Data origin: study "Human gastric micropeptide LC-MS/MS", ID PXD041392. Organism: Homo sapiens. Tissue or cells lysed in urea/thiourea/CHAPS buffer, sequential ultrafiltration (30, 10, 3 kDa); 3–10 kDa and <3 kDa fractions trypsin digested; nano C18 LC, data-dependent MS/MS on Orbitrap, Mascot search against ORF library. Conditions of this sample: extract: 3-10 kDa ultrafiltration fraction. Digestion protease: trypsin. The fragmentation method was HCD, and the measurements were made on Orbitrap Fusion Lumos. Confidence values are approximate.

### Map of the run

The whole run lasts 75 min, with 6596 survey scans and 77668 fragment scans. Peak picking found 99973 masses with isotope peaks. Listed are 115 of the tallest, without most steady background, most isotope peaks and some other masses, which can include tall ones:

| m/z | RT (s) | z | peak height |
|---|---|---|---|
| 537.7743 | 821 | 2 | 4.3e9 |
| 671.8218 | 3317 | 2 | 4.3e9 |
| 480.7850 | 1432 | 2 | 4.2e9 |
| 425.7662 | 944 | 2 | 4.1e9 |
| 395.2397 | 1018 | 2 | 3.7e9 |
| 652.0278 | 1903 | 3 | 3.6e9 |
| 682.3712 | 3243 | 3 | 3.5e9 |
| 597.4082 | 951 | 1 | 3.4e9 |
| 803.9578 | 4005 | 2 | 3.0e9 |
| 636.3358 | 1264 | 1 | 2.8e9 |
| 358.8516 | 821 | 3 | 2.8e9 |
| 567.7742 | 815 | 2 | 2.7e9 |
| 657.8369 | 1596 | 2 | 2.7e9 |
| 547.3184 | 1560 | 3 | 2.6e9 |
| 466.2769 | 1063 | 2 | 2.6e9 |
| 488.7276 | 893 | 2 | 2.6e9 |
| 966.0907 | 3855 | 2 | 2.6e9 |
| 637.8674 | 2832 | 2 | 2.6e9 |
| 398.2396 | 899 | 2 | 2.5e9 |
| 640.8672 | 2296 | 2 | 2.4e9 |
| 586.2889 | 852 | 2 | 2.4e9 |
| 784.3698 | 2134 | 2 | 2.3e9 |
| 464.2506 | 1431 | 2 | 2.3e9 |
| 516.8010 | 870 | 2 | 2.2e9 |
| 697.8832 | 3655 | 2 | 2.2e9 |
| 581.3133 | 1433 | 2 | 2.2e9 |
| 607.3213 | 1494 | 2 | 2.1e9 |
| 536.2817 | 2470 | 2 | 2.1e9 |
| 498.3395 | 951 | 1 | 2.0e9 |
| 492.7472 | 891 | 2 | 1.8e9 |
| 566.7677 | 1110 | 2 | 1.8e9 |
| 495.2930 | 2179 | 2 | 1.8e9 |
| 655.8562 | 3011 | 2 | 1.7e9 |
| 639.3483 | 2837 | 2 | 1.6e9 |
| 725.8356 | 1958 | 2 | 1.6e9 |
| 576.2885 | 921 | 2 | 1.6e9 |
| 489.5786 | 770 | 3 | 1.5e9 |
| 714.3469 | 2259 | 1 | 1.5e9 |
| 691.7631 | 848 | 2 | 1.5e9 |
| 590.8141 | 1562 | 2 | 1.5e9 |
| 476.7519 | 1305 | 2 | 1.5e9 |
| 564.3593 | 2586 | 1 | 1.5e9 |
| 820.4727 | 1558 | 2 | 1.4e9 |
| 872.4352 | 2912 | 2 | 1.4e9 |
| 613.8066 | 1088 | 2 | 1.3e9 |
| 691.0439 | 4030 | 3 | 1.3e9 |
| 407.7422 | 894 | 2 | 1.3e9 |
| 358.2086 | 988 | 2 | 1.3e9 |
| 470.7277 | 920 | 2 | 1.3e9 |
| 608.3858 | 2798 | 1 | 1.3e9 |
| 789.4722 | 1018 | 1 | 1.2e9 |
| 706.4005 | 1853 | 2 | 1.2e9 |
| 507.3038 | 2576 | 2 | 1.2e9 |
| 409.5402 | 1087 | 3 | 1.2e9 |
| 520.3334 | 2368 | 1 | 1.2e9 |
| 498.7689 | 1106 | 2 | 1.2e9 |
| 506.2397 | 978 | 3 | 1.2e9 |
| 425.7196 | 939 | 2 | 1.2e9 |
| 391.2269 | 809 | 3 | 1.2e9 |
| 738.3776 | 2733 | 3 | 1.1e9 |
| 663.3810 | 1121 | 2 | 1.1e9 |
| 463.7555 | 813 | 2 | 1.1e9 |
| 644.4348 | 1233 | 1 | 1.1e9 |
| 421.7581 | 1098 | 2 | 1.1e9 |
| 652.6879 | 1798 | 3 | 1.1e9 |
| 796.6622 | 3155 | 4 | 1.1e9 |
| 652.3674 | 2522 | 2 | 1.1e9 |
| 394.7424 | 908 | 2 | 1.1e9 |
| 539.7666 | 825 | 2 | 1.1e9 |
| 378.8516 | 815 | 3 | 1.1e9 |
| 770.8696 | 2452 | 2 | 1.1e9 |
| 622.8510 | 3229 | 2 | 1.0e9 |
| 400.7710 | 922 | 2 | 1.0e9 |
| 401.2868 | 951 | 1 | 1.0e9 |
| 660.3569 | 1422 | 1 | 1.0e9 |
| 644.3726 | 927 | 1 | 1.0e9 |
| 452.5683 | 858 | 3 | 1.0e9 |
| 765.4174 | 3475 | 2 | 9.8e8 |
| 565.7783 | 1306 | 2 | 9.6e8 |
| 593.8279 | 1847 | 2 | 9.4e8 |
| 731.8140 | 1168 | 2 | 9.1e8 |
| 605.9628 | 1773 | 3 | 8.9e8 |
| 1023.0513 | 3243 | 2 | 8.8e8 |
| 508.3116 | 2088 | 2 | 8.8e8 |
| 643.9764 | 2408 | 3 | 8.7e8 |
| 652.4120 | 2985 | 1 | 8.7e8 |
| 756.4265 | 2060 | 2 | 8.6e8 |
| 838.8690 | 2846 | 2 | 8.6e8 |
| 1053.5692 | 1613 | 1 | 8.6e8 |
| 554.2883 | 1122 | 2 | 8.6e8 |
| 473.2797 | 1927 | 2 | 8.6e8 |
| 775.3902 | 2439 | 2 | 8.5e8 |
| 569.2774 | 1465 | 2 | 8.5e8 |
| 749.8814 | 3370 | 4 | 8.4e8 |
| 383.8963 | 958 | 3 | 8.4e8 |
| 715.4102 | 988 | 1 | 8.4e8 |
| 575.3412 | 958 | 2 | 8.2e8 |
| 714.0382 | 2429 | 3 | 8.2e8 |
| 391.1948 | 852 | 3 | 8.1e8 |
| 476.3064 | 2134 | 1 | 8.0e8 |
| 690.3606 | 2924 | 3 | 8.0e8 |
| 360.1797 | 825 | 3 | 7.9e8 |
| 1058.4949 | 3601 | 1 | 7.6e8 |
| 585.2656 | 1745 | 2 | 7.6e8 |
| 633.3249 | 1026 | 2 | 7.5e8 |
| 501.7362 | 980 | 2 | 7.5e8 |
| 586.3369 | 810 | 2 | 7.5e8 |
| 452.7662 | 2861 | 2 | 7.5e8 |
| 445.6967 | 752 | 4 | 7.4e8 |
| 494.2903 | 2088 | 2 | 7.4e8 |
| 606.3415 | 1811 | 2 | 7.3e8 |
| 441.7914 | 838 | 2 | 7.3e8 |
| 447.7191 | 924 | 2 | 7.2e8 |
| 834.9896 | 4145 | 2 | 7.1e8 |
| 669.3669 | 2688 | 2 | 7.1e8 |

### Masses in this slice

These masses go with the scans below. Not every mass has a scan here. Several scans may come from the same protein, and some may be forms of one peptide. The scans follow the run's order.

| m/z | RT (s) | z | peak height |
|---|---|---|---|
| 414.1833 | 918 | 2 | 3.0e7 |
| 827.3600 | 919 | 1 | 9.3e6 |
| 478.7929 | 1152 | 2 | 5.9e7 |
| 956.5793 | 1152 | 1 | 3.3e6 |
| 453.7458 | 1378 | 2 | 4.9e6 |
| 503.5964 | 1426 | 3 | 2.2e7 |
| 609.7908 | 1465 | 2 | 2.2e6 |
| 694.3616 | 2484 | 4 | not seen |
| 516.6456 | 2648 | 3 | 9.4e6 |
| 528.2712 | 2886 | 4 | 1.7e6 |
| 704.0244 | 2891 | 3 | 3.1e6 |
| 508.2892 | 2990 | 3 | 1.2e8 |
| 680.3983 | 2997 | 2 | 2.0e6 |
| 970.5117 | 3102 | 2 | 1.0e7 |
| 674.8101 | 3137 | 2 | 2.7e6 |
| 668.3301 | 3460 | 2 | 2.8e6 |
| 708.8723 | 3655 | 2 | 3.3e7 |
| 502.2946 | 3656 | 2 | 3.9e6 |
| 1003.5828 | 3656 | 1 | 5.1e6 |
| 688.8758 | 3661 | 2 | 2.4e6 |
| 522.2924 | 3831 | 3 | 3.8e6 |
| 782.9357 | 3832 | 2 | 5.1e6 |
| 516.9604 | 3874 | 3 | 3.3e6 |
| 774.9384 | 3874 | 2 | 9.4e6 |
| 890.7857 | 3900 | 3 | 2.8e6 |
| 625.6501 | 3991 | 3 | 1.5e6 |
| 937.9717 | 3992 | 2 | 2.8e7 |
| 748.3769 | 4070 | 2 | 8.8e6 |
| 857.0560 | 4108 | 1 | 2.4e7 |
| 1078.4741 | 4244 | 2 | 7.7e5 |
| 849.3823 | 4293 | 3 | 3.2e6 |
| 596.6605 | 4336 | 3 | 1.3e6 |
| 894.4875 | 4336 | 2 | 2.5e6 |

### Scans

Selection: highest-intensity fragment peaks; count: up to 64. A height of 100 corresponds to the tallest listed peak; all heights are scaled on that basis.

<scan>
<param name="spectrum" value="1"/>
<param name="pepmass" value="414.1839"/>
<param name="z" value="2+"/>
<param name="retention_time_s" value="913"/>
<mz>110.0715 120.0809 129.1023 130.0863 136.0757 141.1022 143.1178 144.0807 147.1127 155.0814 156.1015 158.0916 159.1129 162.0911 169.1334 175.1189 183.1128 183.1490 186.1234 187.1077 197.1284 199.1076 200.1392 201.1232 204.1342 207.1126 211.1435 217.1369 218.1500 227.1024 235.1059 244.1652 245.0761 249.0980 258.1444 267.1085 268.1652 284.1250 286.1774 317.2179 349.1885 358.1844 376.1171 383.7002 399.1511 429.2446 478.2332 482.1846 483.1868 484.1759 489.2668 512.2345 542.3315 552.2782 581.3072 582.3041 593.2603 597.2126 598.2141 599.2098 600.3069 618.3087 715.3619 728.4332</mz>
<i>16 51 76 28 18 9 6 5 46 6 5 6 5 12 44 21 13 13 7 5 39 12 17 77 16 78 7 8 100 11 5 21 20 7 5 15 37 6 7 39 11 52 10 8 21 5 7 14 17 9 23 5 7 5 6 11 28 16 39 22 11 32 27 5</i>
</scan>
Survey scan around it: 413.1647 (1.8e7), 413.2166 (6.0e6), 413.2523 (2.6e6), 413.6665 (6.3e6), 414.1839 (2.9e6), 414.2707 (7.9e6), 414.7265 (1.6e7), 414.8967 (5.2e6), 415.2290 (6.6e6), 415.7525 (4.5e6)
Annotation:
m/z 147.1127: y1
m/z 218.1500: y2
m/z 349.1885: y3
m/z 478.2332: y4
m/z 593.2603: y5
m/z 235.1059: b2
m/z 129.1023: y1-18
m/z 130.0863: y1-17
m/z 200.1392: y2-18
m/z 201.1232: y2-17
m/z 207.1126: a2
m/z 376.1171: internal-DEM
m/z 120.0809: Imm-F
Interpretation: SFDEMAK
Certainty: confident
Runners-up: none found
Source protein: Gastric triacylglycerol lipase (LIPF, P07098) (or a close relative)

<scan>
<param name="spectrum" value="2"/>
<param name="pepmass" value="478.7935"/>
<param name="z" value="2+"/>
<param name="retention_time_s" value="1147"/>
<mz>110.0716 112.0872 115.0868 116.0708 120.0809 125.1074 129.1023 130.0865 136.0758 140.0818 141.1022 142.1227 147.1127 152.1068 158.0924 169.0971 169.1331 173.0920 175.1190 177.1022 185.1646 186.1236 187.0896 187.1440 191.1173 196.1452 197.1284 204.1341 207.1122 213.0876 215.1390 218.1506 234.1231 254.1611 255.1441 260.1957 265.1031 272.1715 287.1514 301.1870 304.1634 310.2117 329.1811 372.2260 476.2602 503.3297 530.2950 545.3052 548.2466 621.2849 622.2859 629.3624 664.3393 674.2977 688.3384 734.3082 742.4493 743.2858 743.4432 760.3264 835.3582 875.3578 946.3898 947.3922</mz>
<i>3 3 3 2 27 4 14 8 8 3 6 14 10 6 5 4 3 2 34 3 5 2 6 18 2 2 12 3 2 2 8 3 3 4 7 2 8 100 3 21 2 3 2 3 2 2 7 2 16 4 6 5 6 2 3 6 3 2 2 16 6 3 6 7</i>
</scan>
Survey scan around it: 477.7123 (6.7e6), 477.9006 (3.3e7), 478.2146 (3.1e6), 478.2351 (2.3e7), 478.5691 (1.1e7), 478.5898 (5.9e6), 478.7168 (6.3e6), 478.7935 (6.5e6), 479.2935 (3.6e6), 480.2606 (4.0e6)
Annotation:
m/z 147.1127: y1
m/z 204.1341: y2
m/z 301.1870: y3
m/z 372.2260: y4
m/z 530.2950: y6
m/z 629.3624: y7
m/z 742.4493: y8
m/z 215.1390: b2
m/z 129.1023: y1-18
m/z 130.0865: y1-17
m/z 186.1236: y2-18
m/z 197.1284: b2-18
m/z 310.2117: b3-18
m/z 187.1440: a2
m/z 329.1811: internal-VSAA
Interpretation: ITLVSAAPGK
Certainty: confident
Runners-up: none found
Source protein: Acyl-coenzyme A thioesterase 13 (ACOT13, Q9NPJ3)

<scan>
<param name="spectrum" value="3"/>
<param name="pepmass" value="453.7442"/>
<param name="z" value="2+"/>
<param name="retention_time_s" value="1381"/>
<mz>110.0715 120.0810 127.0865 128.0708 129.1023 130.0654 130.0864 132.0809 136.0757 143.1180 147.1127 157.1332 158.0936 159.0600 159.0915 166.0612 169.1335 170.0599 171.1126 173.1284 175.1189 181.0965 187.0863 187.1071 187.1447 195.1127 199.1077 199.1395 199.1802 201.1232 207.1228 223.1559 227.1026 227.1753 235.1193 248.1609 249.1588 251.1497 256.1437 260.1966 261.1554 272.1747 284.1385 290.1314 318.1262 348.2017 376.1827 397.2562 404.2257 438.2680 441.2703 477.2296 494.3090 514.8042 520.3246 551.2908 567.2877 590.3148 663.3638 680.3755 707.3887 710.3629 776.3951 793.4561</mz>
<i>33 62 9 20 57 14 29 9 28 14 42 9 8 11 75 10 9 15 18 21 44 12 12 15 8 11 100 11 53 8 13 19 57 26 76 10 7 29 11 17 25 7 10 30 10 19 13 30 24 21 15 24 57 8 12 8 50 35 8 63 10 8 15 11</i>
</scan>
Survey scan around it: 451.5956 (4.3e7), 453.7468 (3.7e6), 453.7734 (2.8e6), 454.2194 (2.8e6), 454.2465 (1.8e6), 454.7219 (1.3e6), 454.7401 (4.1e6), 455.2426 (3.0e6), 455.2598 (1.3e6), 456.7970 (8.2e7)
Annotation:
m/z 147.1127: y1
m/z 260.1966: y2
m/z 397.2562: y3
m/z 494.3090: y4
m/z 227.1026: b2
m/z 129.1023: y1-18
m/z 130.0864: y1-17
m/z 663.3638: y5-17
m/z 128.0708: a1
m/z 199.1077: a2
m/z 348.2017: internal-PHI
m/z 110.0715: Imm-H
m/z 159.0915: Imm-W
Interpretation: (+26)-EAWPHIK
Certainty: fairly confident
Runners-up: none found
Source protein: 6-phosphogluconate dehydrogenase, decarboxylating (PGD, P52209)

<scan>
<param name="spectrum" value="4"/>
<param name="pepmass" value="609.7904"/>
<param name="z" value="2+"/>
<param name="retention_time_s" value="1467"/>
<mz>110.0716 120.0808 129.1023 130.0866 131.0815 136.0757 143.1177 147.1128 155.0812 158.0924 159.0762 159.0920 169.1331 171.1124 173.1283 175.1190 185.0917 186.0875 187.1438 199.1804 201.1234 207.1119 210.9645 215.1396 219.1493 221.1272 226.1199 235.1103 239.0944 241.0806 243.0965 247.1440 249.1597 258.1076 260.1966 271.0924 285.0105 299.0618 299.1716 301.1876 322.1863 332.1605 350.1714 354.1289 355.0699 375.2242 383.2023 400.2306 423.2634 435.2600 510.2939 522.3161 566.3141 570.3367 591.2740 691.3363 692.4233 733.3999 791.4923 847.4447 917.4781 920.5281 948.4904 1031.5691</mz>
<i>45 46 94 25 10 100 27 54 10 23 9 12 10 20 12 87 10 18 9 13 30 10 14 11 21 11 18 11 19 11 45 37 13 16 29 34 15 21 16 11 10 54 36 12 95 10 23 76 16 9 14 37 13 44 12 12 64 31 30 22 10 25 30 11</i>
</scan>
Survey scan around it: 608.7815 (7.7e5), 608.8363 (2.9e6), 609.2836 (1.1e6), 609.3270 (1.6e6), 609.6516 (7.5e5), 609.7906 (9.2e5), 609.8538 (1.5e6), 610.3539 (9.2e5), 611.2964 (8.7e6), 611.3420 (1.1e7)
Annotation:
m/z 175.1190: y1
m/z 400.2306: y3
m/z 570.3367: y5
m/z 733.3999: y6
m/z 847.4447: y7
m/z 948.4904: y8
m/z 271.0924: b2
m/z 158.0924: y1-17
m/z 383.2023: y3-17
m/z 354.1289: b3-18
m/z 243.0965: a2
m/z 136.0757: Imm-Y
Interpretation: (+26)-DETNYGIPQR
Certainty: fairly confident
Runners-up: none found
Source protein: Small ribosomal subunit protein RACK1 (RACK1, P63244)

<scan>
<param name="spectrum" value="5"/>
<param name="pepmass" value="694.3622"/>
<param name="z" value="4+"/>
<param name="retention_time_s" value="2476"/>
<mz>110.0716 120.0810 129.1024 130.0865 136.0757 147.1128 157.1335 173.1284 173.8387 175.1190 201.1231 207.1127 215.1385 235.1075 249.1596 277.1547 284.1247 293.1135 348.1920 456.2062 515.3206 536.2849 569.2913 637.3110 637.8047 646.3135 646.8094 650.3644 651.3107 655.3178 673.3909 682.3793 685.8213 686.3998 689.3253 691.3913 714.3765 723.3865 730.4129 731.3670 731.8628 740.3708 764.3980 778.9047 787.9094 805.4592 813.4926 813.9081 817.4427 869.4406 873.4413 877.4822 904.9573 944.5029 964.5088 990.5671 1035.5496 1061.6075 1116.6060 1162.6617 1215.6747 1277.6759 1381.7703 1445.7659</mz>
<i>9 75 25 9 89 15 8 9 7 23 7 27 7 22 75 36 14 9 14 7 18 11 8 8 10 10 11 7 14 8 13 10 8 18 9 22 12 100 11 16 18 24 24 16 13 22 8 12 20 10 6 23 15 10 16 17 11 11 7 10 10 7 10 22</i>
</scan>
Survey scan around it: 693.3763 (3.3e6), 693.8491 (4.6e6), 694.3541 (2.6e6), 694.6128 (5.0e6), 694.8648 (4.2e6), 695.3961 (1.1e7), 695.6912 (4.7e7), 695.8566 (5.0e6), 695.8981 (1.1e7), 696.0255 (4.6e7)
Annotation:
m/z 147.1128: y1
m/z 515.3206: y5
m/z 730.4129: y7
m/z 817.4427: y8
m/z 964.5088: y9
m/z 1035.5496: y10
m/z 655.3178: b12^2
m/z 740.3708: b14^2
m/z 813.9081: b15^2
m/z 129.1024: y1-18
m/z 130.0865: y1-17
m/z 201.1231: y2-17
m/z 249.1596: y5-18^2
m/z 646.3135: b12-18^2
m/z 646.8094: b12-17^2
m/z 731.3670: b14-18^2
m/z 731.8628: b14-17^2
m/z 110.0716: Imm-H
m/z 120.0810: Imm-F
m/z 136.0757: Imm-Y
Interpretation: QLHYVGHSQGTTIGFIAFSTNPSLAK
Certainty: fairly confident
Runners-up: none found
Source protein: Gastric triacylglycerol lipase (LIPF, P07098)

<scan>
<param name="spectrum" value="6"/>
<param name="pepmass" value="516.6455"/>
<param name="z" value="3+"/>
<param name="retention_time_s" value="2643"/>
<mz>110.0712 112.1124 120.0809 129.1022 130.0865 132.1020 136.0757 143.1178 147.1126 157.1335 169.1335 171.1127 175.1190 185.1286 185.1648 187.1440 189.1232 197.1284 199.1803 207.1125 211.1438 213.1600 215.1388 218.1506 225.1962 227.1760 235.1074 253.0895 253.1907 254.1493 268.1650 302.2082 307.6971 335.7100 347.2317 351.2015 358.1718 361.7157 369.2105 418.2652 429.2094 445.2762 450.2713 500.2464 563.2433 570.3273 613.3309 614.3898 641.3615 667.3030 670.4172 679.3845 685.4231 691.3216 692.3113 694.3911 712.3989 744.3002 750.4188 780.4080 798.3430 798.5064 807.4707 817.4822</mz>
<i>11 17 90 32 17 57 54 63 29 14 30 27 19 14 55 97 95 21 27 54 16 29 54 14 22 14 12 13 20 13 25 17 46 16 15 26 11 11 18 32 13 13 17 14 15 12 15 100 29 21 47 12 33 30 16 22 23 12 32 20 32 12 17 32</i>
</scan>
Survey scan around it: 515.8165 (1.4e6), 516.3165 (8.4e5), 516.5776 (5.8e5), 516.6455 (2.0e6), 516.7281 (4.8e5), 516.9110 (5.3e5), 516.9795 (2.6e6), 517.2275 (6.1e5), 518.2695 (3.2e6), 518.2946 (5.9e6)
Annotation:
m/z 147.1126: y1
m/z 347.2317: y3
m/z 418.2652: y4
m/z 614.3898: y6
m/z 307.6971: y6^2
m/z 685.4231: y7
m/z 798.5064: y8
m/z 185.1286: b3^2
m/z 679.3845: b5
m/z 750.4188: b6
m/z 129.1022: y1-18
m/z 130.0865: y1-17
m/z 112.1124: a1
m/z 268.1650: internal-APV
m/z 369.2105: internal-PVAT
m/z 120.0809: Imm-F
m/z 136.0757: Imm-Y
Interpretation: (+26)-IKTFYALAPVATVK
Certainty: leaning
Runners-up: none found
Source protein: Gastric triacylglycerol lipase (LIPF, P07098), if the peptide is right

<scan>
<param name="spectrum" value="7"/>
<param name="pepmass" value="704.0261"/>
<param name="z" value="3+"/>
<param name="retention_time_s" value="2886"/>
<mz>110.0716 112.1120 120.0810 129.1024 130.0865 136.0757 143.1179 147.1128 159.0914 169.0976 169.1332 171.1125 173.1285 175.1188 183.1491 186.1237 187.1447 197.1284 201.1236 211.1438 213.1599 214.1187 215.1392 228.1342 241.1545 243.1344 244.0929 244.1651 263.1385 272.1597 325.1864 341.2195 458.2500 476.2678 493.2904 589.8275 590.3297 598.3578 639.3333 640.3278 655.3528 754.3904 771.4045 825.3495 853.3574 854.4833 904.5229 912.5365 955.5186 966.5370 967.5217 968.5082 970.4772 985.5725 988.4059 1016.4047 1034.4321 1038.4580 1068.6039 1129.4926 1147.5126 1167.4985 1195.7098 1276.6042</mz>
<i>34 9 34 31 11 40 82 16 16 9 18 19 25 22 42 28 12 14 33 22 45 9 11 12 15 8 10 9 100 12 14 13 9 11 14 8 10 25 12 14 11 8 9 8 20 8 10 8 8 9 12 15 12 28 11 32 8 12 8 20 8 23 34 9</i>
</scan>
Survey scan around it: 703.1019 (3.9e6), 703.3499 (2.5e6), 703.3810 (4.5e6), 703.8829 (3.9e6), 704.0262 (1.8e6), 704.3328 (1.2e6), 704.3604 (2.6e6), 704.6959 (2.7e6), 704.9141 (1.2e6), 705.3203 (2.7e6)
Annotation:
m/z 147.1128: y1
m/z 1276.6042: y10
m/z 970.4772: y16^2
m/z 171.1125: b2
m/z 228.1342: b3
m/z 341.2195: b4
m/z 129.1024: y1-18
m/z 130.0865: y1-17
m/z 143.1179: a2
m/z 110.0716: Imm-H
m/z 136.0757: Imm-Y
m/z 159.0914: Imm-W
Interpretation: GIGIENIHYLNDGLWHMK
Certainty: fairly confident
Runners-up: none found
Source protein: Malignant T-cell-amplified sequence 1 (MCTS1, Q9ULC4) (or a close relative)

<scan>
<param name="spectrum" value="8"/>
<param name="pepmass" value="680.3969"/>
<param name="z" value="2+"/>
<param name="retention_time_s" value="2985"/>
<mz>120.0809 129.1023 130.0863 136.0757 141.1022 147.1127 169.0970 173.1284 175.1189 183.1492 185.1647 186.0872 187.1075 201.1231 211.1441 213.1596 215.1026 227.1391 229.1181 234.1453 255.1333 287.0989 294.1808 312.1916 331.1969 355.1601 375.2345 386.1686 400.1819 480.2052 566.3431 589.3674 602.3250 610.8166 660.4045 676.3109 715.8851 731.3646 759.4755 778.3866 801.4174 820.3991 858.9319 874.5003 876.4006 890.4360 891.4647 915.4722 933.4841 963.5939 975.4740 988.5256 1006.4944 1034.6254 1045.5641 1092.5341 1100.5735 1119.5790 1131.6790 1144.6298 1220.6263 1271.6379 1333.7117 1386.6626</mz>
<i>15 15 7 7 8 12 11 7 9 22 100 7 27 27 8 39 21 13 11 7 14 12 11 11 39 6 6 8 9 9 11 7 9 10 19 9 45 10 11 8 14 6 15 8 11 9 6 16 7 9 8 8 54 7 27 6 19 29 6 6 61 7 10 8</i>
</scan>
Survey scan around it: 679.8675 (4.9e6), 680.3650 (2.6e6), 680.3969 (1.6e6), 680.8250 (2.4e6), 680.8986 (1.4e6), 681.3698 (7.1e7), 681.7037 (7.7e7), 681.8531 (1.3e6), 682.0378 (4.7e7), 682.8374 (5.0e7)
Annotation:
m/z 147.1127: y1
m/z 375.2345: y6^2
m/z 963.5939: y8
m/z 1034.6254: y9
m/z 1131.6790: y10
m/z 566.3431: y10^2
m/z 229.1181: b2
m/z 129.1023: y1-18
m/z 130.0863: y1-17
m/z 201.1231: a2
m/z 120.0809: Imm-F
Interpretation: DLPATIDFIVKK
Certainty: leaning
Runners-up: none found
Source protein: Gastric triacylglycerol lipase (LIPF, P07098), if the peptide is right

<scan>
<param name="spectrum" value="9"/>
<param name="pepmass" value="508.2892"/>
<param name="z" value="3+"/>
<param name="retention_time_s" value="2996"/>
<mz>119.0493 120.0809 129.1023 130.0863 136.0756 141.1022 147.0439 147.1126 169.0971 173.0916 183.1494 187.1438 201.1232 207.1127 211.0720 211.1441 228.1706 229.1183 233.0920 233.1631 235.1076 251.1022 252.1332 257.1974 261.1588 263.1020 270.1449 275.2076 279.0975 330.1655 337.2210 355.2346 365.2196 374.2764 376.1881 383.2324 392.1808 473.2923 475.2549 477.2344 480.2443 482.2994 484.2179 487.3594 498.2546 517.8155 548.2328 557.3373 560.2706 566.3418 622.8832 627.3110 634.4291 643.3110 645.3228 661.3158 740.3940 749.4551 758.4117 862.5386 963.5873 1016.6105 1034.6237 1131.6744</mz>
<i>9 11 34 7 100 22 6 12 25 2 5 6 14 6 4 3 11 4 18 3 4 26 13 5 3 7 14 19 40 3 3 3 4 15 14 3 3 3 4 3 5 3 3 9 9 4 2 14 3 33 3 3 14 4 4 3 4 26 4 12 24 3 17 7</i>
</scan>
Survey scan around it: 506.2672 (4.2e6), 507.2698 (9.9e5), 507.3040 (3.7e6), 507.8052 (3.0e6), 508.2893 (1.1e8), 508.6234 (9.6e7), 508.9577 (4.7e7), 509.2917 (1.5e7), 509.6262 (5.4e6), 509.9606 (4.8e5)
Annotation:
m/z 147.1126: y1
m/z 275.2076: y2
m/z 374.2764: y3
m/z 487.3594: y4
m/z 634.4291: y5
m/z 749.4551: y6
m/z 862.5386: y7
m/z 963.5873: y8
m/z 482.2994: y8^2
m/z 1034.6237: y9
m/z 517.8155: y9^2
m/z 1131.6744: y10
m/z 566.3418: y10^2
m/z 622.8832: y11^2
m/z 279.0975: b2
m/z 392.1808: b3
m/z 560.2706: b5
m/z 661.3158: b6
m/z 129.1023: y1-18
m/z 130.0863: y1-17
m/z 257.1974: y2-18
m/z 473.2923: y8-18^2
m/z 1016.6105: y9-18
m/z 557.3373: y10-18^2
m/z 643.3110: b6-18
m/z 251.1022: a2
m/z 141.1022: internal-PA-28
m/z 169.0971: internal-PA
m/z 173.0916: internal-AT
m/z 183.1494: internal-LP-28
m/z 201.1232: internal-DL-28
m/z 211.1441: internal-LP
m/z 228.1706: internal-VK
m/z 229.1183: internal-DL
m/z 233.1631: internal-FI-28
m/z 235.1076: internal-DF-28
m/z 252.1332: internal-PAT-18
m/z 261.1588: internal-FI
m/z 263.1020: internal-DF
m/z 270.1449: internal-PAT
m/z 330.1655: internal-TID
m/z 376.1881: internal-IDF
m/z 475.2549: internal-DFIV
m/z 477.2344: internal-TIDF
m/z 498.2546: internal-PATID
m/z 645.3228: internal-PATIDF
m/z 120.0809: Imm-F
m/z 136.0756: Imm-Y
Interpretation: YDLPATIDFIVKK
Certainty: confident
Runners-up: none found
Source protein: Gastric triacylglycerol lipase (LIPF, P07098)

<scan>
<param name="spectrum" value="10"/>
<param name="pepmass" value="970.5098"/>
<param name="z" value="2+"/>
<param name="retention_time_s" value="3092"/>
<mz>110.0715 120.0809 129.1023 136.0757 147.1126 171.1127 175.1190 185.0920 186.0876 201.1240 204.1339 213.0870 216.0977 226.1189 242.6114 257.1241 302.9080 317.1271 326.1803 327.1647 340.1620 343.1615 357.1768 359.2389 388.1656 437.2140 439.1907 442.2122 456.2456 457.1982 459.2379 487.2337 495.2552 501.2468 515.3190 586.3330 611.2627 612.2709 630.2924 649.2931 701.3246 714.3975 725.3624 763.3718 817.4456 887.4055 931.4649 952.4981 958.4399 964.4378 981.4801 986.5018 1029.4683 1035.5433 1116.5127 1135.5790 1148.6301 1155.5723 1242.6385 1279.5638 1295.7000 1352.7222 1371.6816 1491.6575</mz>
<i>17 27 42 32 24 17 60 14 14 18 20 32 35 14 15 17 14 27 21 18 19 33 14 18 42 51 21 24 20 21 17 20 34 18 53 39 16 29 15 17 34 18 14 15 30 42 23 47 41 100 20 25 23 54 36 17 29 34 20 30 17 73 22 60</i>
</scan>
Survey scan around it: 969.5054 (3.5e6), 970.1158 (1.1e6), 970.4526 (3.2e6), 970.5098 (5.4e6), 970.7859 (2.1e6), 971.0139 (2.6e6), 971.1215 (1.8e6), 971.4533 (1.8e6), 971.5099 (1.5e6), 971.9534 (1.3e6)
Relative to scan 5, this peptide measures about 834.41 Da lighter. Shared peaks include that scan's y1, y5, y8 and y10.
Annotation:
m/z 147.1126: y1
m/z 515.3190: y5
m/z 817.4456: y8
m/z 1035.5433: y10
m/z 1148.6301: y11
m/z 1295.7000: y12
m/z 1352.7222: y13
m/z 216.0977: b2
m/z 129.1023: y1-18
m/z 201.1240: y2-17
m/z 120.0809: Imm-F
Interpretation: SQGTTIGFIAFSTNPSLAK
Certainty: fairly confident
Runners-up: none found
Source protein: Gastric triacylglycerol lipase (LIPF, P07098)

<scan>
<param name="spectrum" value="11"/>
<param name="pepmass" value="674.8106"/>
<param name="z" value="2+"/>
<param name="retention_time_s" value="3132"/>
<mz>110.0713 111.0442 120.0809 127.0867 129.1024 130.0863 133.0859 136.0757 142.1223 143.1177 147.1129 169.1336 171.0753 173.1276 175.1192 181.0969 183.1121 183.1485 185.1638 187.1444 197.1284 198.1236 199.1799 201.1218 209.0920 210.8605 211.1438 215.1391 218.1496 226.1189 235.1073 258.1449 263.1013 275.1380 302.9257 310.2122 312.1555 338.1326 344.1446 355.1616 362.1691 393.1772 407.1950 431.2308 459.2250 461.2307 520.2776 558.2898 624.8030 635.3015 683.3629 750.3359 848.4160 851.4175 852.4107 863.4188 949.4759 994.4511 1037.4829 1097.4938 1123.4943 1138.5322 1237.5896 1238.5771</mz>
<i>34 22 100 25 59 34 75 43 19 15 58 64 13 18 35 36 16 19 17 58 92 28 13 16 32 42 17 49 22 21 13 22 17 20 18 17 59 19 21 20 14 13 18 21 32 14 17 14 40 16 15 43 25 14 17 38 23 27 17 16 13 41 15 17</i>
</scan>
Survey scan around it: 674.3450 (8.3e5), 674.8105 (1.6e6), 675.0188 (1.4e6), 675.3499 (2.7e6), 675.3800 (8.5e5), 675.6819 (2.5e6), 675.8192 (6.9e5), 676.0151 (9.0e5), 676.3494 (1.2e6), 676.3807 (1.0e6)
Annotation:
m/z 147.1129: y1
m/z 407.1950: y3
m/z 520.2776: y4
m/z 635.3015: y5
m/z 750.3359: y6
m/z 863.4188: y7
m/z 994.4511: y8
m/z 1123.4943: y9
m/z 226.1189: b2
m/z 355.1616: b3
m/z 129.1024: y1-18
m/z 130.0863: y1-17
m/z 258.1449: y2-18
m/z 209.0920: b2-17
m/z 338.1326: b3-17
m/z 127.0867: a1
m/z 198.1236: a2
m/z 344.1446: internal-LDD
Interpretation: (+26)-QAEMLDDLMEK
Certainty: leaning
Runners-up: none found
Source protein: Adenylate kinase 2, mitochondrial (AK2, P54819), if the peptide is right

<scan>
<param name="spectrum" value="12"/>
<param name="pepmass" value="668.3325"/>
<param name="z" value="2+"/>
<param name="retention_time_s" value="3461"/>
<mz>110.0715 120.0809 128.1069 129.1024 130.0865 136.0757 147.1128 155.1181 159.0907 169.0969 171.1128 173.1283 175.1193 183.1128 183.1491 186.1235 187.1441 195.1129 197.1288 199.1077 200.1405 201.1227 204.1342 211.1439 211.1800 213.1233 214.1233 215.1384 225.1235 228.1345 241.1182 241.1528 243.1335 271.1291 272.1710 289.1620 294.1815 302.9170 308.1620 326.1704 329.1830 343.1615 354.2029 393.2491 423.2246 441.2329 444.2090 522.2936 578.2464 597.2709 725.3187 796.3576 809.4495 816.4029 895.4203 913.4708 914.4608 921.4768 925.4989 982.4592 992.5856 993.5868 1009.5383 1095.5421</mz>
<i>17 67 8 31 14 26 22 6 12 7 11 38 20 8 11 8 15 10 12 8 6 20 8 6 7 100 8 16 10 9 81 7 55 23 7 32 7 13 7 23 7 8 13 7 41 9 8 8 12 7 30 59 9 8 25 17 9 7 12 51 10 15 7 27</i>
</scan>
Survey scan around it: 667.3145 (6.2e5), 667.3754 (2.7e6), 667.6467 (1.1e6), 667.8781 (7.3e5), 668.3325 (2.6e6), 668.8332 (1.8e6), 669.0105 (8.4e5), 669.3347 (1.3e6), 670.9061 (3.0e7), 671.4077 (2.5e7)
Annotation:
m/z 175.1193: y1
m/z 289.1620: y2
m/z 578.2464: y5
m/z 725.3187: y6
m/z 796.3576: y7
m/z 895.4203: y8
m/z 982.4592: y9
m/z 1095.5421: y10
m/z 241.1182: b2
m/z 354.2029: b3
m/z 441.2329: b4
m/z 423.2246: b4-18
m/z 522.2936: b5-18
m/z 914.4608: b9-18
m/z 213.1233: a2
m/z 171.1128: internal-VA
m/z 173.1283: internal-LS-28
m/z 183.1128: internal-LS-18
m/z 201.1227: internal-LS
m/z 120.0809: Imm-F
Interpretation: (+26)-DVLSVAFSSDNR
Certainty: leaning
Runners-up: none found
Source protein: Small ribosomal subunit protein RACK1 (RACK1, P63244), if the peptide is right

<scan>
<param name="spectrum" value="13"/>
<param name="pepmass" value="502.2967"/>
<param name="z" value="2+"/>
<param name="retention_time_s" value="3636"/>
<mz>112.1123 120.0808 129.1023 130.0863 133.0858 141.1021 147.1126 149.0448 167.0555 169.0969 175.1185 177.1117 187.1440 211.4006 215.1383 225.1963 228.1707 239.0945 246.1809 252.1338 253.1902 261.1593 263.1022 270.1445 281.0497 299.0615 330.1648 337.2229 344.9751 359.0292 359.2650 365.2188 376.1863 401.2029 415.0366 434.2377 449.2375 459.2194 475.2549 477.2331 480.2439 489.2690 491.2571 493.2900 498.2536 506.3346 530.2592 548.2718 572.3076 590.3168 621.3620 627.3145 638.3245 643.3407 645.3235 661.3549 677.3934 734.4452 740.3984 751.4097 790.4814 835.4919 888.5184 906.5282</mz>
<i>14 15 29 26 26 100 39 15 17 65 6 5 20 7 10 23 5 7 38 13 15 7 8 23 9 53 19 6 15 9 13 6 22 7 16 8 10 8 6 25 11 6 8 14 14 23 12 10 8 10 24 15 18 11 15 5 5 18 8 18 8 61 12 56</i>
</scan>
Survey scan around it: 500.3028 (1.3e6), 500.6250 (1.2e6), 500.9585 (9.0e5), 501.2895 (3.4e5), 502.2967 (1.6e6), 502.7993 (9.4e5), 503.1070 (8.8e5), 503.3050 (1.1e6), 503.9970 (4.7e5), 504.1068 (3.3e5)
Annotation:
m/z 147.1126: y1
m/z 246.1809: y2
m/z 359.2650: y3
m/z 506.3346: y4
m/z 621.3620: y5
m/z 734.4452: y6
m/z 835.4919: y7
m/z 906.5282: y8
m/z 169.0969: b2
m/z 270.1445: b3
m/z 498.2536: b5
m/z 645.3235: b6
m/z 129.1023: y1-18
m/z 130.0863: y1-17
m/z 228.1707: y2-18
m/z 888.5184: y8-18
m/z 252.1338: b3-18
m/z 365.2188: b4-18
m/z 480.2439: b5-18
m/z 627.3145: b6-18
m/z 740.3984: b7-18
m/z 141.1021: a2
m/z 493.2900: p-18^2
m/z 187.1440: internal-TI-28
m/z 215.1383: internal-TI
m/z 261.1593: internal-FI
m/z 263.1022: internal-DF
m/z 330.1648: internal-TID
m/z 376.1863: internal-IDF
m/z 401.2029: internal-ATID
m/z 475.2549: internal-DFIV
m/z 477.2331: internal-TIDF
m/z 489.2690: internal-IDFI
m/z 120.0808: Imm-F
Interpretation: PATIDFIVK
Certainty: confident
Runners-up: none found
Source protein: Gastric triacylglycerol lipase (LIPF, P07098)

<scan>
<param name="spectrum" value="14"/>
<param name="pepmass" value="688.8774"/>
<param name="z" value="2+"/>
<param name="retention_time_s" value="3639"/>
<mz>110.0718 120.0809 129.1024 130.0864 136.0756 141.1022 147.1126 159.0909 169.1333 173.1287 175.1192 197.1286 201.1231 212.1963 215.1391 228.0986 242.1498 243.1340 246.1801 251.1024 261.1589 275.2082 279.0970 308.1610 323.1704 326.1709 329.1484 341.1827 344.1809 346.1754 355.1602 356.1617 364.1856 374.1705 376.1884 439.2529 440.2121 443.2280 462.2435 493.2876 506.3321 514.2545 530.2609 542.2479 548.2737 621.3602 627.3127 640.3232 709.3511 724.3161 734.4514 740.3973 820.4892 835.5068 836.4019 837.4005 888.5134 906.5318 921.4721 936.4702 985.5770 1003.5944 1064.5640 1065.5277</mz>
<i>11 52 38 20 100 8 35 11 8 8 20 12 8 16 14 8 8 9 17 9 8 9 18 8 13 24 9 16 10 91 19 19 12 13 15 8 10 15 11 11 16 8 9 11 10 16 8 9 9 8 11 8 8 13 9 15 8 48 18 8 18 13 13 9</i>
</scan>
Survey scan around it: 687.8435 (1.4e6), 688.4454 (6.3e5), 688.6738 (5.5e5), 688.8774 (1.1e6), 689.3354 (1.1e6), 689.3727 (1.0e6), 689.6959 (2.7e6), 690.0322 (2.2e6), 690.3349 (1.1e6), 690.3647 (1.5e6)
Annotation: none made
Interpretation: not identified

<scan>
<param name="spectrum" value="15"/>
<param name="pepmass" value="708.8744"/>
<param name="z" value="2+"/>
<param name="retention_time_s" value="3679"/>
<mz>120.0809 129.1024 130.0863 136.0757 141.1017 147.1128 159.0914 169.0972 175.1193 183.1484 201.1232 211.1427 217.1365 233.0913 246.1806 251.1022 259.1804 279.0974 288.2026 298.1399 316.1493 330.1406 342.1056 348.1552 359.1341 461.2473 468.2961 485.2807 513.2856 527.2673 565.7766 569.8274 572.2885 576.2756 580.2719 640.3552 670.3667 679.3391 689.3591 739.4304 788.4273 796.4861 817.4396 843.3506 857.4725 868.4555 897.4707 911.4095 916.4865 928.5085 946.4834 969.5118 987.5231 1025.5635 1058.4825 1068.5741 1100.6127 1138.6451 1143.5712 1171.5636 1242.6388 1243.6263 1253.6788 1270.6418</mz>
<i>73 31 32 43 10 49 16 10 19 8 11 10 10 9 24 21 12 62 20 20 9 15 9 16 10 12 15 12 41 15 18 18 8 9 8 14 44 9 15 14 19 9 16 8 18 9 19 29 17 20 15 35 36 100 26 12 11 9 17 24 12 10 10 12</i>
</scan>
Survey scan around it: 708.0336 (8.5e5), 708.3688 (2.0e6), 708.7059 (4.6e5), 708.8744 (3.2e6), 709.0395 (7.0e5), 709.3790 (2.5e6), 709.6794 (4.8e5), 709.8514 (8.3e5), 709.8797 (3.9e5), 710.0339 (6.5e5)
Against scan 9, the neutral mass is about 106.11 Da lighter. Shared peaks include scan 9's b2 and y1. Moved by the same mass, divided by the ion's charge: scan 9's y8 to 857.4725 (y7 here), y9 to 928.5085 (y8 here), y10 to 1025.5635 (y9 here), y10^2 to 513.2856 (y9^2 here), y11^2 to 569.8274 (y10^2 here).
Annotation:
m/z 147.1128: y1
m/z 246.1806: y2
m/z 857.4725: y7
m/z 928.5085: y8
m/z 1025.5635: y9
m/z 513.2856: y9^2
m/z 1138.6451: y10
m/z 569.8274: y10^2
m/z 1253.6788: y11
m/z 279.0974: b2
m/z 911.4095: b8
m/z 1058.4825: b9
m/z 1171.5636: b10
m/z 1270.6418: b11
m/z 129.1024: y1-18
m/z 130.0863: y1-17
m/z 251.1022: a2
m/z 1143.5712: a10
m/z 1242.6388: a11
m/z 141.1017: internal-PA-28
m/z 169.0972: internal-PA
m/z 183.1484: internal-LP-28
m/z 211.1427: internal-LP
m/z 120.0809: Imm-F
m/z 136.0757: Imm-Y
Interpretation: YDLPATIDFIVK and a sodium ion in place of a proton (+21.982 Da), position not fixed by the fragments
Certainty: fairly confident
Runners-up: none found
Source protein: Gastric triacylglycerol lipase (LIPF, P07098)

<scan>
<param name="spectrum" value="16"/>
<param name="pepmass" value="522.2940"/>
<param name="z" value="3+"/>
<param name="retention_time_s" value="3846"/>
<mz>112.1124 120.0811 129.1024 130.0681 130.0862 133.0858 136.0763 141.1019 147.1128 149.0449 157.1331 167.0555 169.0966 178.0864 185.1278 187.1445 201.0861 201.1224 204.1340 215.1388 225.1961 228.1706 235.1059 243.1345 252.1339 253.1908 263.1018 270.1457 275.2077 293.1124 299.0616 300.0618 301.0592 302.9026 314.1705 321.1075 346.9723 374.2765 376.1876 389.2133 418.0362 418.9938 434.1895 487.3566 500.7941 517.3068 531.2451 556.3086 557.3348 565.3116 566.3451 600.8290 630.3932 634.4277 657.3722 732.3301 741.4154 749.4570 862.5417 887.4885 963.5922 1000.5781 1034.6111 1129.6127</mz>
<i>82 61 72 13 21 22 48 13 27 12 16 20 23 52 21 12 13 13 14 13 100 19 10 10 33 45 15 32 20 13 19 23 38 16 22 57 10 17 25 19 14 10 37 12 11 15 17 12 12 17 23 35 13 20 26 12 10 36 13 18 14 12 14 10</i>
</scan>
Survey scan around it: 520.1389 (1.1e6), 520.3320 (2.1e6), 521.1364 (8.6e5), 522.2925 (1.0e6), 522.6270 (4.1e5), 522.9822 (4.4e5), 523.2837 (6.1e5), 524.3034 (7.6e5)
Against scan 9, the neutral mass is about 42.01 Da heavier. Shared peaks include scan 9's y3, y4, y5, y6, y7, y8, y9 and y10^2. Moved by the same mass: scan 9's b2 to 321.1075, b3 to 434.1895.
Annotation:
m/z 147.1128: y1
m/z 275.2077: y2
m/z 374.2765: y3
m/z 487.3566: y4
m/z 634.4277: y5
m/z 749.4570: y6
m/z 862.5417: y7
m/z 963.5922: y8
m/z 1034.6111: y9
m/z 566.3451: y10^2
m/z 321.1075: b2
m/z 434.1895: b3
m/z 531.2451: b4
m/z 129.1024: y1-18
m/z 130.0862: y1-17
m/z 557.3348: y10-18^2
m/z 178.0864: a1
m/z 293.1124: a2
m/z 252.1339: internal-PAT-18
m/z 270.1457: internal-PAT
m/z 376.1876: internal-IDF
m/z 120.0811: Imm-F
m/z 136.0763: Imm-Y
Interpretation: (ac)-YDLPATIDFIVKK
Certainty: fairly confident
Runners-up: none found
Source protein: Gastric triacylglycerol lipase (LIPF, P07098)

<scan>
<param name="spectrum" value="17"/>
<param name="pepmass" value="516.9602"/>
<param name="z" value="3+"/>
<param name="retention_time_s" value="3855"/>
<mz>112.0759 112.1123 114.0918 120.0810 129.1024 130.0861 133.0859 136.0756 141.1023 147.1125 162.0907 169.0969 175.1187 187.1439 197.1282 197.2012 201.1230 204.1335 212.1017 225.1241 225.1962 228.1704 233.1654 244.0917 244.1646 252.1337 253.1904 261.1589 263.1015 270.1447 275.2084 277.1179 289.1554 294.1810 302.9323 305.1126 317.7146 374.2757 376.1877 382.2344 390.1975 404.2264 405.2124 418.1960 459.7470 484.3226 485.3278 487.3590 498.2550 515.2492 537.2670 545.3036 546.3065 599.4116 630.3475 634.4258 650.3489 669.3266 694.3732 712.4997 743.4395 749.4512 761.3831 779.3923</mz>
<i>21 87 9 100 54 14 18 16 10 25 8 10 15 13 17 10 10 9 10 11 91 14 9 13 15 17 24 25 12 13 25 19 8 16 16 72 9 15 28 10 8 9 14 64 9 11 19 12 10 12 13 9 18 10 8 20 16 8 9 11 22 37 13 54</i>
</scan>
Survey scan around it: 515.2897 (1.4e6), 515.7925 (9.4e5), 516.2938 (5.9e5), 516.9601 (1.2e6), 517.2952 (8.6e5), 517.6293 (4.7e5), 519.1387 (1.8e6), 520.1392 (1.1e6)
Relative to scan 9, the neutral mass is about 26.01 Da heavier. Recurring here: that scan's y1, y2, y3, y4, y5 and y6. Moved by the same mass: scan 9's b2 to 305.1126, b3 to 418.1960.
Annotation:
m/z 147.1125: y1
m/z 275.2084: y2
m/z 374.2757: y3
m/z 487.3590: y4
m/z 634.4258: y5
m/z 317.7146: y5^2
m/z 749.4512: y6
m/z 305.1126: b2
m/z 418.1960: b3
m/z 515.2492: b4
m/z 129.1024: y1-18
m/z 130.0861: y1-17
m/z 669.3266: b6-18
m/z 162.0907: a1
m/z 277.1179: a2
m/z 390.1975: a3
m/z 252.1337: internal-PAT-18
m/z 270.1447: internal-PAT
m/z 376.1877: internal-IDF
m/z 498.2550: internal-PATID
m/z 120.0810: Imm-F
m/z 136.0756: Imm-Y
Interpretation: (+26)-YDLPATIDFIVKK
Certainty: fairly confident
Runners-up: none found
Source protein: Gastric triacylglycerol lipase (LIPF, P07098)

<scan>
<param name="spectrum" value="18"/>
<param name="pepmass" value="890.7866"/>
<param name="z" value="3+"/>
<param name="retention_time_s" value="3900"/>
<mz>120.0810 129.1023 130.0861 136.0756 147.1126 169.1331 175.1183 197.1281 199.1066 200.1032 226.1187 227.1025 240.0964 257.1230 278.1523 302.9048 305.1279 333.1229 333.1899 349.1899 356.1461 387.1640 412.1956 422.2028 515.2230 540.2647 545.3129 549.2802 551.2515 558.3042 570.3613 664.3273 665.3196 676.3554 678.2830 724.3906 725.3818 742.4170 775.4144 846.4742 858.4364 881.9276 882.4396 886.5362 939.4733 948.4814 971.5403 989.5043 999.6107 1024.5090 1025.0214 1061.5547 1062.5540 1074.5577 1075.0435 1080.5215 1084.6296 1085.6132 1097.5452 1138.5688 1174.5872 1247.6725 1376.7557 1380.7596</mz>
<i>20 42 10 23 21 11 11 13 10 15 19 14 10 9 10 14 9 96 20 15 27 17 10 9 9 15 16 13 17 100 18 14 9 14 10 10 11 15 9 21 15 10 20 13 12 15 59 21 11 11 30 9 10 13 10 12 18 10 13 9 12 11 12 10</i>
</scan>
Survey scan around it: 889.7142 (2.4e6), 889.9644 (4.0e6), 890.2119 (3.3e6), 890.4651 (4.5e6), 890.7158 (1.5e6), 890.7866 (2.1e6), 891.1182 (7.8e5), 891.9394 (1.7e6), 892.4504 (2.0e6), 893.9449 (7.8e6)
Annotation:
m/z 147.1126: y1
m/z 570.3613: y5
m/z 886.5362: y8
m/z 999.6107: y9
m/z 129.1023: y1-18
m/z 130.0861: y1-17
m/z 120.0810: Imm-F
m/z 136.0756: Imm-Y
Interpretation: (+26)-TSQENISFETMYDVLSTKPVLNK
Certainty: doubtful
Runners-up: none found
Source protein: Acid ceramidase (ASAH1, Q13510), if the peptide is right

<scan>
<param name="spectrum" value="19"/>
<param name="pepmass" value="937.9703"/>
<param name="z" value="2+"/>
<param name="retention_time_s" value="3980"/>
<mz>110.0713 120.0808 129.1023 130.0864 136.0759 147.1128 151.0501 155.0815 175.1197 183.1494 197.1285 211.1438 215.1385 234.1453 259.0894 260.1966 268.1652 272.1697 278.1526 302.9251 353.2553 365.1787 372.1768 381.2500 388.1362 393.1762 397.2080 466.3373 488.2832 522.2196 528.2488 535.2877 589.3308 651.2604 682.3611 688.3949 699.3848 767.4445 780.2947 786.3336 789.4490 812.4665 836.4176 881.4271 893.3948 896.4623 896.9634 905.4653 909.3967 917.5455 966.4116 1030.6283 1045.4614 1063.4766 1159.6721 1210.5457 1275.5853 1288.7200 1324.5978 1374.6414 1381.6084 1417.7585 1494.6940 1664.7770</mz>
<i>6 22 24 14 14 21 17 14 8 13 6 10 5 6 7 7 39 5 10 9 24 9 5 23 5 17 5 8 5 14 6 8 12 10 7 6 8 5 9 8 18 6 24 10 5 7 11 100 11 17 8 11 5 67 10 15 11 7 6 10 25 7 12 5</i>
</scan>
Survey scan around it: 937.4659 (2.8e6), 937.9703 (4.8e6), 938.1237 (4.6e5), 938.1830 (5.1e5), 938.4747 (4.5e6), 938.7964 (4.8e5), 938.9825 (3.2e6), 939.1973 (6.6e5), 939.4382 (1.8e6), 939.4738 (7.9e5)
Annotation:
m/z 147.1128: y1
m/z 278.1526: y2
m/z 909.3967: y7
m/z 1063.4766: y9
m/z 1210.5457: y10
m/z 1324.5978: y11
m/z 1381.6084: y12
m/z 1494.6940: y13
m/z 881.4271: y16^2
m/z 211.1438: b2
m/z 268.1652: b3
m/z 381.2500: b4
m/z 812.4665: b8
m/z 129.1023: y1-18
m/z 130.0864: y1-17
m/z 1045.4614: y9-18
m/z 183.1494: a2
m/z 353.2553: a4
m/z 388.1362: internal-EEE
m/z 528.2488: internal-PGPFE
m/z 120.0808: Imm-F
Interpretation: LPGLLGNFPGPFEEEMK
Certainty: confident
Runners-up: none found
Source protein: Acid ceramidase (ASAH1, Q13510)

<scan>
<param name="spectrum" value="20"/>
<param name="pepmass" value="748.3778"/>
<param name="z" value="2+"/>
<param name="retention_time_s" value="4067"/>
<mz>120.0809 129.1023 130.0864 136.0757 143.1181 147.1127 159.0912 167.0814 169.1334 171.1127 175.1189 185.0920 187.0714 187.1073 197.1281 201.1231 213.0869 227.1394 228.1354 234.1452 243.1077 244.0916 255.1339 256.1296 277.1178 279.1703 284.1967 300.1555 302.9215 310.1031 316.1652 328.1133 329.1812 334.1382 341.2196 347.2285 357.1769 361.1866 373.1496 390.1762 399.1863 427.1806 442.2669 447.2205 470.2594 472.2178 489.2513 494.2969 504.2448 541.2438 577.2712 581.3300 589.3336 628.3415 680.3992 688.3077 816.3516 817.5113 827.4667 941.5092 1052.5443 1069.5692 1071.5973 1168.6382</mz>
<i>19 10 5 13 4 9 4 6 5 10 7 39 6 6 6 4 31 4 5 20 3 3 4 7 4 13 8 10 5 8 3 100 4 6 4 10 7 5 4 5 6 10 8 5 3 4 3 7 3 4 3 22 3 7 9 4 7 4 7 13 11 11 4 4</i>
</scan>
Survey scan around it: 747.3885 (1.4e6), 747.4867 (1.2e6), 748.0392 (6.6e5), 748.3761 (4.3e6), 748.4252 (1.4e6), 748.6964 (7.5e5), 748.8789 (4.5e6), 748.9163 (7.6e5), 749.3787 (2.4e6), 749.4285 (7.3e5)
Annotation:
m/z 147.1127: y1
m/z 234.1452: y2
m/z 347.2285: y3
m/z 494.2969: y4
m/z 581.3300: y5
m/z 680.3992: y6
m/z 827.4667: y7
m/z 941.5092: y8
m/z 1069.5692: y9
m/z 1168.6382: y10
m/z 213.0869: b2
m/z 328.1133: b3
m/z 427.1806: b4
m/z 816.3516: b7
m/z 129.1023: y1-18
m/z 130.0864: y1-17
m/z 1052.5443: y9-17
m/z 310.1031: b3-18
m/z 185.0920: a2
m/z 399.1863: a4
m/z 187.0714: internal-AD
m/z 187.1073: internal-VS
m/z 201.1231: internal-IS
m/z 228.1354: internal-VQ
m/z 243.1077: internal-QN
m/z 361.1866: internal-NFV
m/z 390.1762: internal-QNF
m/z 120.0809: Imm-F
Interpretation: (+26)-DADVQNFVSFISK
Certainty: leaning
Runners-up: none found
Source protein: Enoyl-CoA delta isomerase 1, mitochondrial (ECI1, P42126), if the peptide is right

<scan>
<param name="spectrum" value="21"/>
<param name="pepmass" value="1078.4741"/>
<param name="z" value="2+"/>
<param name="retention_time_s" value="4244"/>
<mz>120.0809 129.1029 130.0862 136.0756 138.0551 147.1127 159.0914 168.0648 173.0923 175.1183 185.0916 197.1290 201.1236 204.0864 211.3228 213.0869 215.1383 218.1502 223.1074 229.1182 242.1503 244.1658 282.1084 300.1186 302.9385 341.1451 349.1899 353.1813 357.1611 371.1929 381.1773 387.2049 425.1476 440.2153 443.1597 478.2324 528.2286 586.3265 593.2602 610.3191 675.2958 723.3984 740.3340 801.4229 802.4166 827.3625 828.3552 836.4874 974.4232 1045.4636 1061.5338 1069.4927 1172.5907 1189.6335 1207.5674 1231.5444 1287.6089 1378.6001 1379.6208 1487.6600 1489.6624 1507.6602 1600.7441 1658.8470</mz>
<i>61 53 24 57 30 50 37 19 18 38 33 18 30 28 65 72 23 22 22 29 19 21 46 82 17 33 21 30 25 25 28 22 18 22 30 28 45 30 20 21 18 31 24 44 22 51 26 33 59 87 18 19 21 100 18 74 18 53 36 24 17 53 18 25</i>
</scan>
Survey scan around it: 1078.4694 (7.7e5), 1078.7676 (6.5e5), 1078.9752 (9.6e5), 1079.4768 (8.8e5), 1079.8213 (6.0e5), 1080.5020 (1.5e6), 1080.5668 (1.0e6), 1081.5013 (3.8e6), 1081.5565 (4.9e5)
Compared with scan 1, this peptide measures about 1328.58 Da heavier. Recurring here: scan 1's y1, y2, y3, y4 and y5.
Annotation:
m/z 147.1127: y1
m/z 218.1502: y2
m/z 349.1899: y3
m/z 478.2324: y4
m/z 593.2602: y5
m/z 740.3340: y6
m/z 827.3625: y7
m/z 974.4232: y8
m/z 1045.4636: y9
m/z 1231.5444: y10
m/z 1378.6001: y11
m/z 1507.6602: y12
m/z 129.1029: y1-18
m/z 130.0862: y1-17
m/z 201.1236: y2-17
m/z 223.1074: a2
m/z 282.1084: internal-SPD-18
m/z 300.1186: internal-SPD
m/z 528.2286: internal-PDSVE
m/z 675.2958: internal-PDSVEF
m/z 120.0809: Imm-F
m/z 136.0756: Imm-Y
m/z 159.0914: Imm-W
Interpretation: YSPDSVEFWAFSFDEMAK
Certainty: confident
Runners-up: none found
Source protein: Gastric triacylglycerol lipase (LIPF, P07098)

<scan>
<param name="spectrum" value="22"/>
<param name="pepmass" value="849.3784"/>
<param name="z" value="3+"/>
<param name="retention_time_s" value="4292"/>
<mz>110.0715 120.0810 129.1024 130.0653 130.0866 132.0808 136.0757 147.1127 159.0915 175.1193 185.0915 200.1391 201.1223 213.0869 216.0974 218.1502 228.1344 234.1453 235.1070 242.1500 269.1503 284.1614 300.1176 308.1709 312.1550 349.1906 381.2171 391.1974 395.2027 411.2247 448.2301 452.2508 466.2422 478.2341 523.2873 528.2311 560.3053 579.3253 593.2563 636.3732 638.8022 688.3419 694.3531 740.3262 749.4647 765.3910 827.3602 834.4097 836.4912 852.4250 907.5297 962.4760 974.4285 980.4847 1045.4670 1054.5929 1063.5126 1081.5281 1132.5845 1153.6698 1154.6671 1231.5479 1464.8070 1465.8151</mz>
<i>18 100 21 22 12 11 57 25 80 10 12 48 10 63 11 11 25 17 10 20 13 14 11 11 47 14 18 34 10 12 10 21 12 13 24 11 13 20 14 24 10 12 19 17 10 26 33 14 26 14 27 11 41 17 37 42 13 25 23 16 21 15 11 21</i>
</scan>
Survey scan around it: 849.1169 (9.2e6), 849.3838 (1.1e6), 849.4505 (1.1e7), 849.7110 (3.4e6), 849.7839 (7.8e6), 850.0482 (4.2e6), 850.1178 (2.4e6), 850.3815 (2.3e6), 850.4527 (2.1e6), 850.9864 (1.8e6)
Relative to scan 21, this peptide measures about 390.18 Da heavier. Shared peaks include scan 21's y3, y4, y5, y6, y7, y8, y9 and y10.
Annotation:
m/z 147.1127: y1
m/z 218.1502: y2
m/z 349.1906: y3
m/z 478.2341: y4
m/z 593.2563: y5
m/z 740.3262: y6
m/z 827.3602: y7
m/z 974.4285: y8
m/z 1045.4670: y9
m/z 1231.5479: y10
m/z 228.1344: b2
m/z 391.1974: b3
m/z 129.1024: y1-18
m/z 130.0866: y1-17
m/z 201.1223: y2-17
m/z 200.1391: a2
m/z 185.0915: internal-SP
m/z 213.0869: internal-PD
m/z 235.1070: internal-FS
m/z 300.1176: internal-SPD
m/z 528.2311: internal-PDSVE
m/z 120.0810: Imm-F
m/z 136.0757: Imm-Y
m/z 159.0915: Imm-W
Interpretation: NLYYSPDSVEFWAFSFDEMAK
Certainty: confident
Runners-up: none found
Source protein: Gastric triacylglycerol lipase (LIPF, P07098)

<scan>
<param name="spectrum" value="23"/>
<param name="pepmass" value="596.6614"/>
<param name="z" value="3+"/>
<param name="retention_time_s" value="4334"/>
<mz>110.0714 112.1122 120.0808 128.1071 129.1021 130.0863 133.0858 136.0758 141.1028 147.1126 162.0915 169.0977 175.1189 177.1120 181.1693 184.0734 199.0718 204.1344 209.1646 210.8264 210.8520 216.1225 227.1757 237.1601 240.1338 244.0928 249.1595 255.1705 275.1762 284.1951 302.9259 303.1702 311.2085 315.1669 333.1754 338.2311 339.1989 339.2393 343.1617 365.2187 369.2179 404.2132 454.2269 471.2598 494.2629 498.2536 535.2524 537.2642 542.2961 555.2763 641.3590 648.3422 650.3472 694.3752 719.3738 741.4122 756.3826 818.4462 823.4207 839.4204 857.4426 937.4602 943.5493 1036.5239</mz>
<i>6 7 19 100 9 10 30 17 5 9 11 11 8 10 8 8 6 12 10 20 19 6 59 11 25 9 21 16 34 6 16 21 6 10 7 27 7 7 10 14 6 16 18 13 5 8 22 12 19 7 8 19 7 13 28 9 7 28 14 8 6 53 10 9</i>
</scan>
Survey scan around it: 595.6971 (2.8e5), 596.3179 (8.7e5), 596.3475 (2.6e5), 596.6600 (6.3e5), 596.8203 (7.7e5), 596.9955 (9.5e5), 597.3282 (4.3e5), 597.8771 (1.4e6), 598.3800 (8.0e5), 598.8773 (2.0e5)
Annotation:
m/z 147.1126: y1
m/z 204.1344: y2
m/z 333.1754: y3
m/z 404.2132: y4
m/z 535.2524: y5
m/z 648.3422: y6
m/z 719.3738: y7
m/z 818.4462: y8
m/z 303.1702: b2
m/z 471.2598: b4
m/z 542.2961: b5
m/z 641.3590: b6
m/z 756.3826: b7
m/z 857.4426: b8
m/z 129.1021: y1-18
m/z 130.0863: y1-17
m/z 315.1669: y3-18
m/z 650.3472: y13-18^2
m/z 839.4204: b8-18
m/z 112.1122: a1
m/z 275.1762: a2
m/z 240.1338: internal-PAA
m/z 284.1951: internal-IVA
m/z 454.2269: internal-PAAVD
m/z 555.2763: internal-PAAVDT
m/z 136.0758: Imm-Y
Interpretation: (+26)-LYPAAVDTIVAIMAEGK
Certainty: fairly confident
Runners-up: none found
Source protein: Malignant T-cell-amplified sequence 1 (MCTS1, Q9ULC4)

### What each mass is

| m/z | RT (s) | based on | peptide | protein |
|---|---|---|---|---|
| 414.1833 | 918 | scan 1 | SFDEMAK | LIPF (or a close relative) |
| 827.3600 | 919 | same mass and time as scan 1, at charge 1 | SFDEMAK | LIPF (or a close relative) |
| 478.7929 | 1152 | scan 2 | ITLVSAAPGK | ACOT13 |
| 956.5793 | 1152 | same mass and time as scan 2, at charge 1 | ITLVSAAPGK | ACOT13 |
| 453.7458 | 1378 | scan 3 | (+26)-EAWPHIK | PGD |
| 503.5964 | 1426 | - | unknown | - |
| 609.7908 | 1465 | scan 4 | (+26)-DETNYGIPQR | RACK1 |
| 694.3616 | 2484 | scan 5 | QLHYVGHSQGTTIGFIAFSTNPSLAK | LIPF |
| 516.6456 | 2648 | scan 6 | (+26)-IKTFYALAPVATVK (uncertain) | LIPF, if the peptide is right |
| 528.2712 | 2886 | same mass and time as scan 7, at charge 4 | GIGIENIHYLNDGLWHMK | MCTS1 (or a close relative) |
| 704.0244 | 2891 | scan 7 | GIGIENIHYLNDGLWHMK | MCTS1 (or a close relative) |
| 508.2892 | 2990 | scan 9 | YDLPATIDFIVKK | LIPF |
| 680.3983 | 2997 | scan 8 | DLPATIDFIVKK (uncertain) | LIPF, if the peptide is right |
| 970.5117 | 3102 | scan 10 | SQGTTIGFIAFSTNPSLAK | LIPF |
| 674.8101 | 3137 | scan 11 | (+26)-QAEMLDDLMEK (uncertain) | AK2, if the peptide is right |
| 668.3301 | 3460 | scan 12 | (+26)-DVLSVAFSSDNR (uncertain) | RACK1, if the peptide is right |
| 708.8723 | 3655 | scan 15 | YDLPATIDFIVK and a sodium ion in place of a proton (+21.982 Da), position not fixed by the fragments | LIPF |
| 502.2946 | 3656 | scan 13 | PATIDFIVK | LIPF |
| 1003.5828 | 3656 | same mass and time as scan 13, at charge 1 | PATIDFIVK | LIPF |
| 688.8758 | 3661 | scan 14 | unknown | - |
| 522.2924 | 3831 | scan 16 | (ac)-YDLPATIDFIVKK | LIPF |
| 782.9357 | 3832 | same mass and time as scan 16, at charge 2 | (ac)-YDLPATIDFIVKK | LIPF |
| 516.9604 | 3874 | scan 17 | (+26)-YDLPATIDFIVKK | LIPF |
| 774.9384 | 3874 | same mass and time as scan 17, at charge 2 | (+26)-YDLPATIDFIVKK | LIPF |
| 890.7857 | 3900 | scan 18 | (+26)-TSQENISFETMYDVLSTKPVLNK (only a guess) | ASAH1, if the peptide is right |
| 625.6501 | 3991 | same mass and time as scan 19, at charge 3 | LPGLLGNFPGPFEEEMK | ASAH1 |
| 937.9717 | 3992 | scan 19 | LPGLLGNFPGPFEEEMK | ASAH1 |
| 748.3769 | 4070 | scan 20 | (+26)-DADVQNFVSFISK (uncertain) | ECI1, if the peptide is right |
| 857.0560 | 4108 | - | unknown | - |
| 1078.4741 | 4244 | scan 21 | YSPDSVEFWAFSFDEMAK | LIPF |
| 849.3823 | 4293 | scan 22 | NLYYSPDSVEFWAFSFDEMAK | LIPF |
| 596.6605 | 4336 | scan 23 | (+26)-LYPAAVDTIVAIMAEGK | MCTS1 |
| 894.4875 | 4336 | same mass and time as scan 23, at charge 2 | (+26)-LYPAAVDTIVAIMAEGK | MCTS1 |

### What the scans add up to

- Scans 1, 5, 9, 10, 13, 15, 16, 17, 21 and 22: 8 peptides of Gastric triacylglycerol lipase (LIPF, P07098). These scans cover residues 127-160 and 165-190 of its 398 residues. 1 of the peptides could also come from a close relative. Scans 6 and 8 may belong here too.
- Scans 7 and 23: 2 peptides of Malignant T-cell-amplified sequence 1 (MCTS1, Q9ULC4). These scans cover residues 123-139 and 161-178 of its 181 residues. 1 of the peptides could also come from a close relative.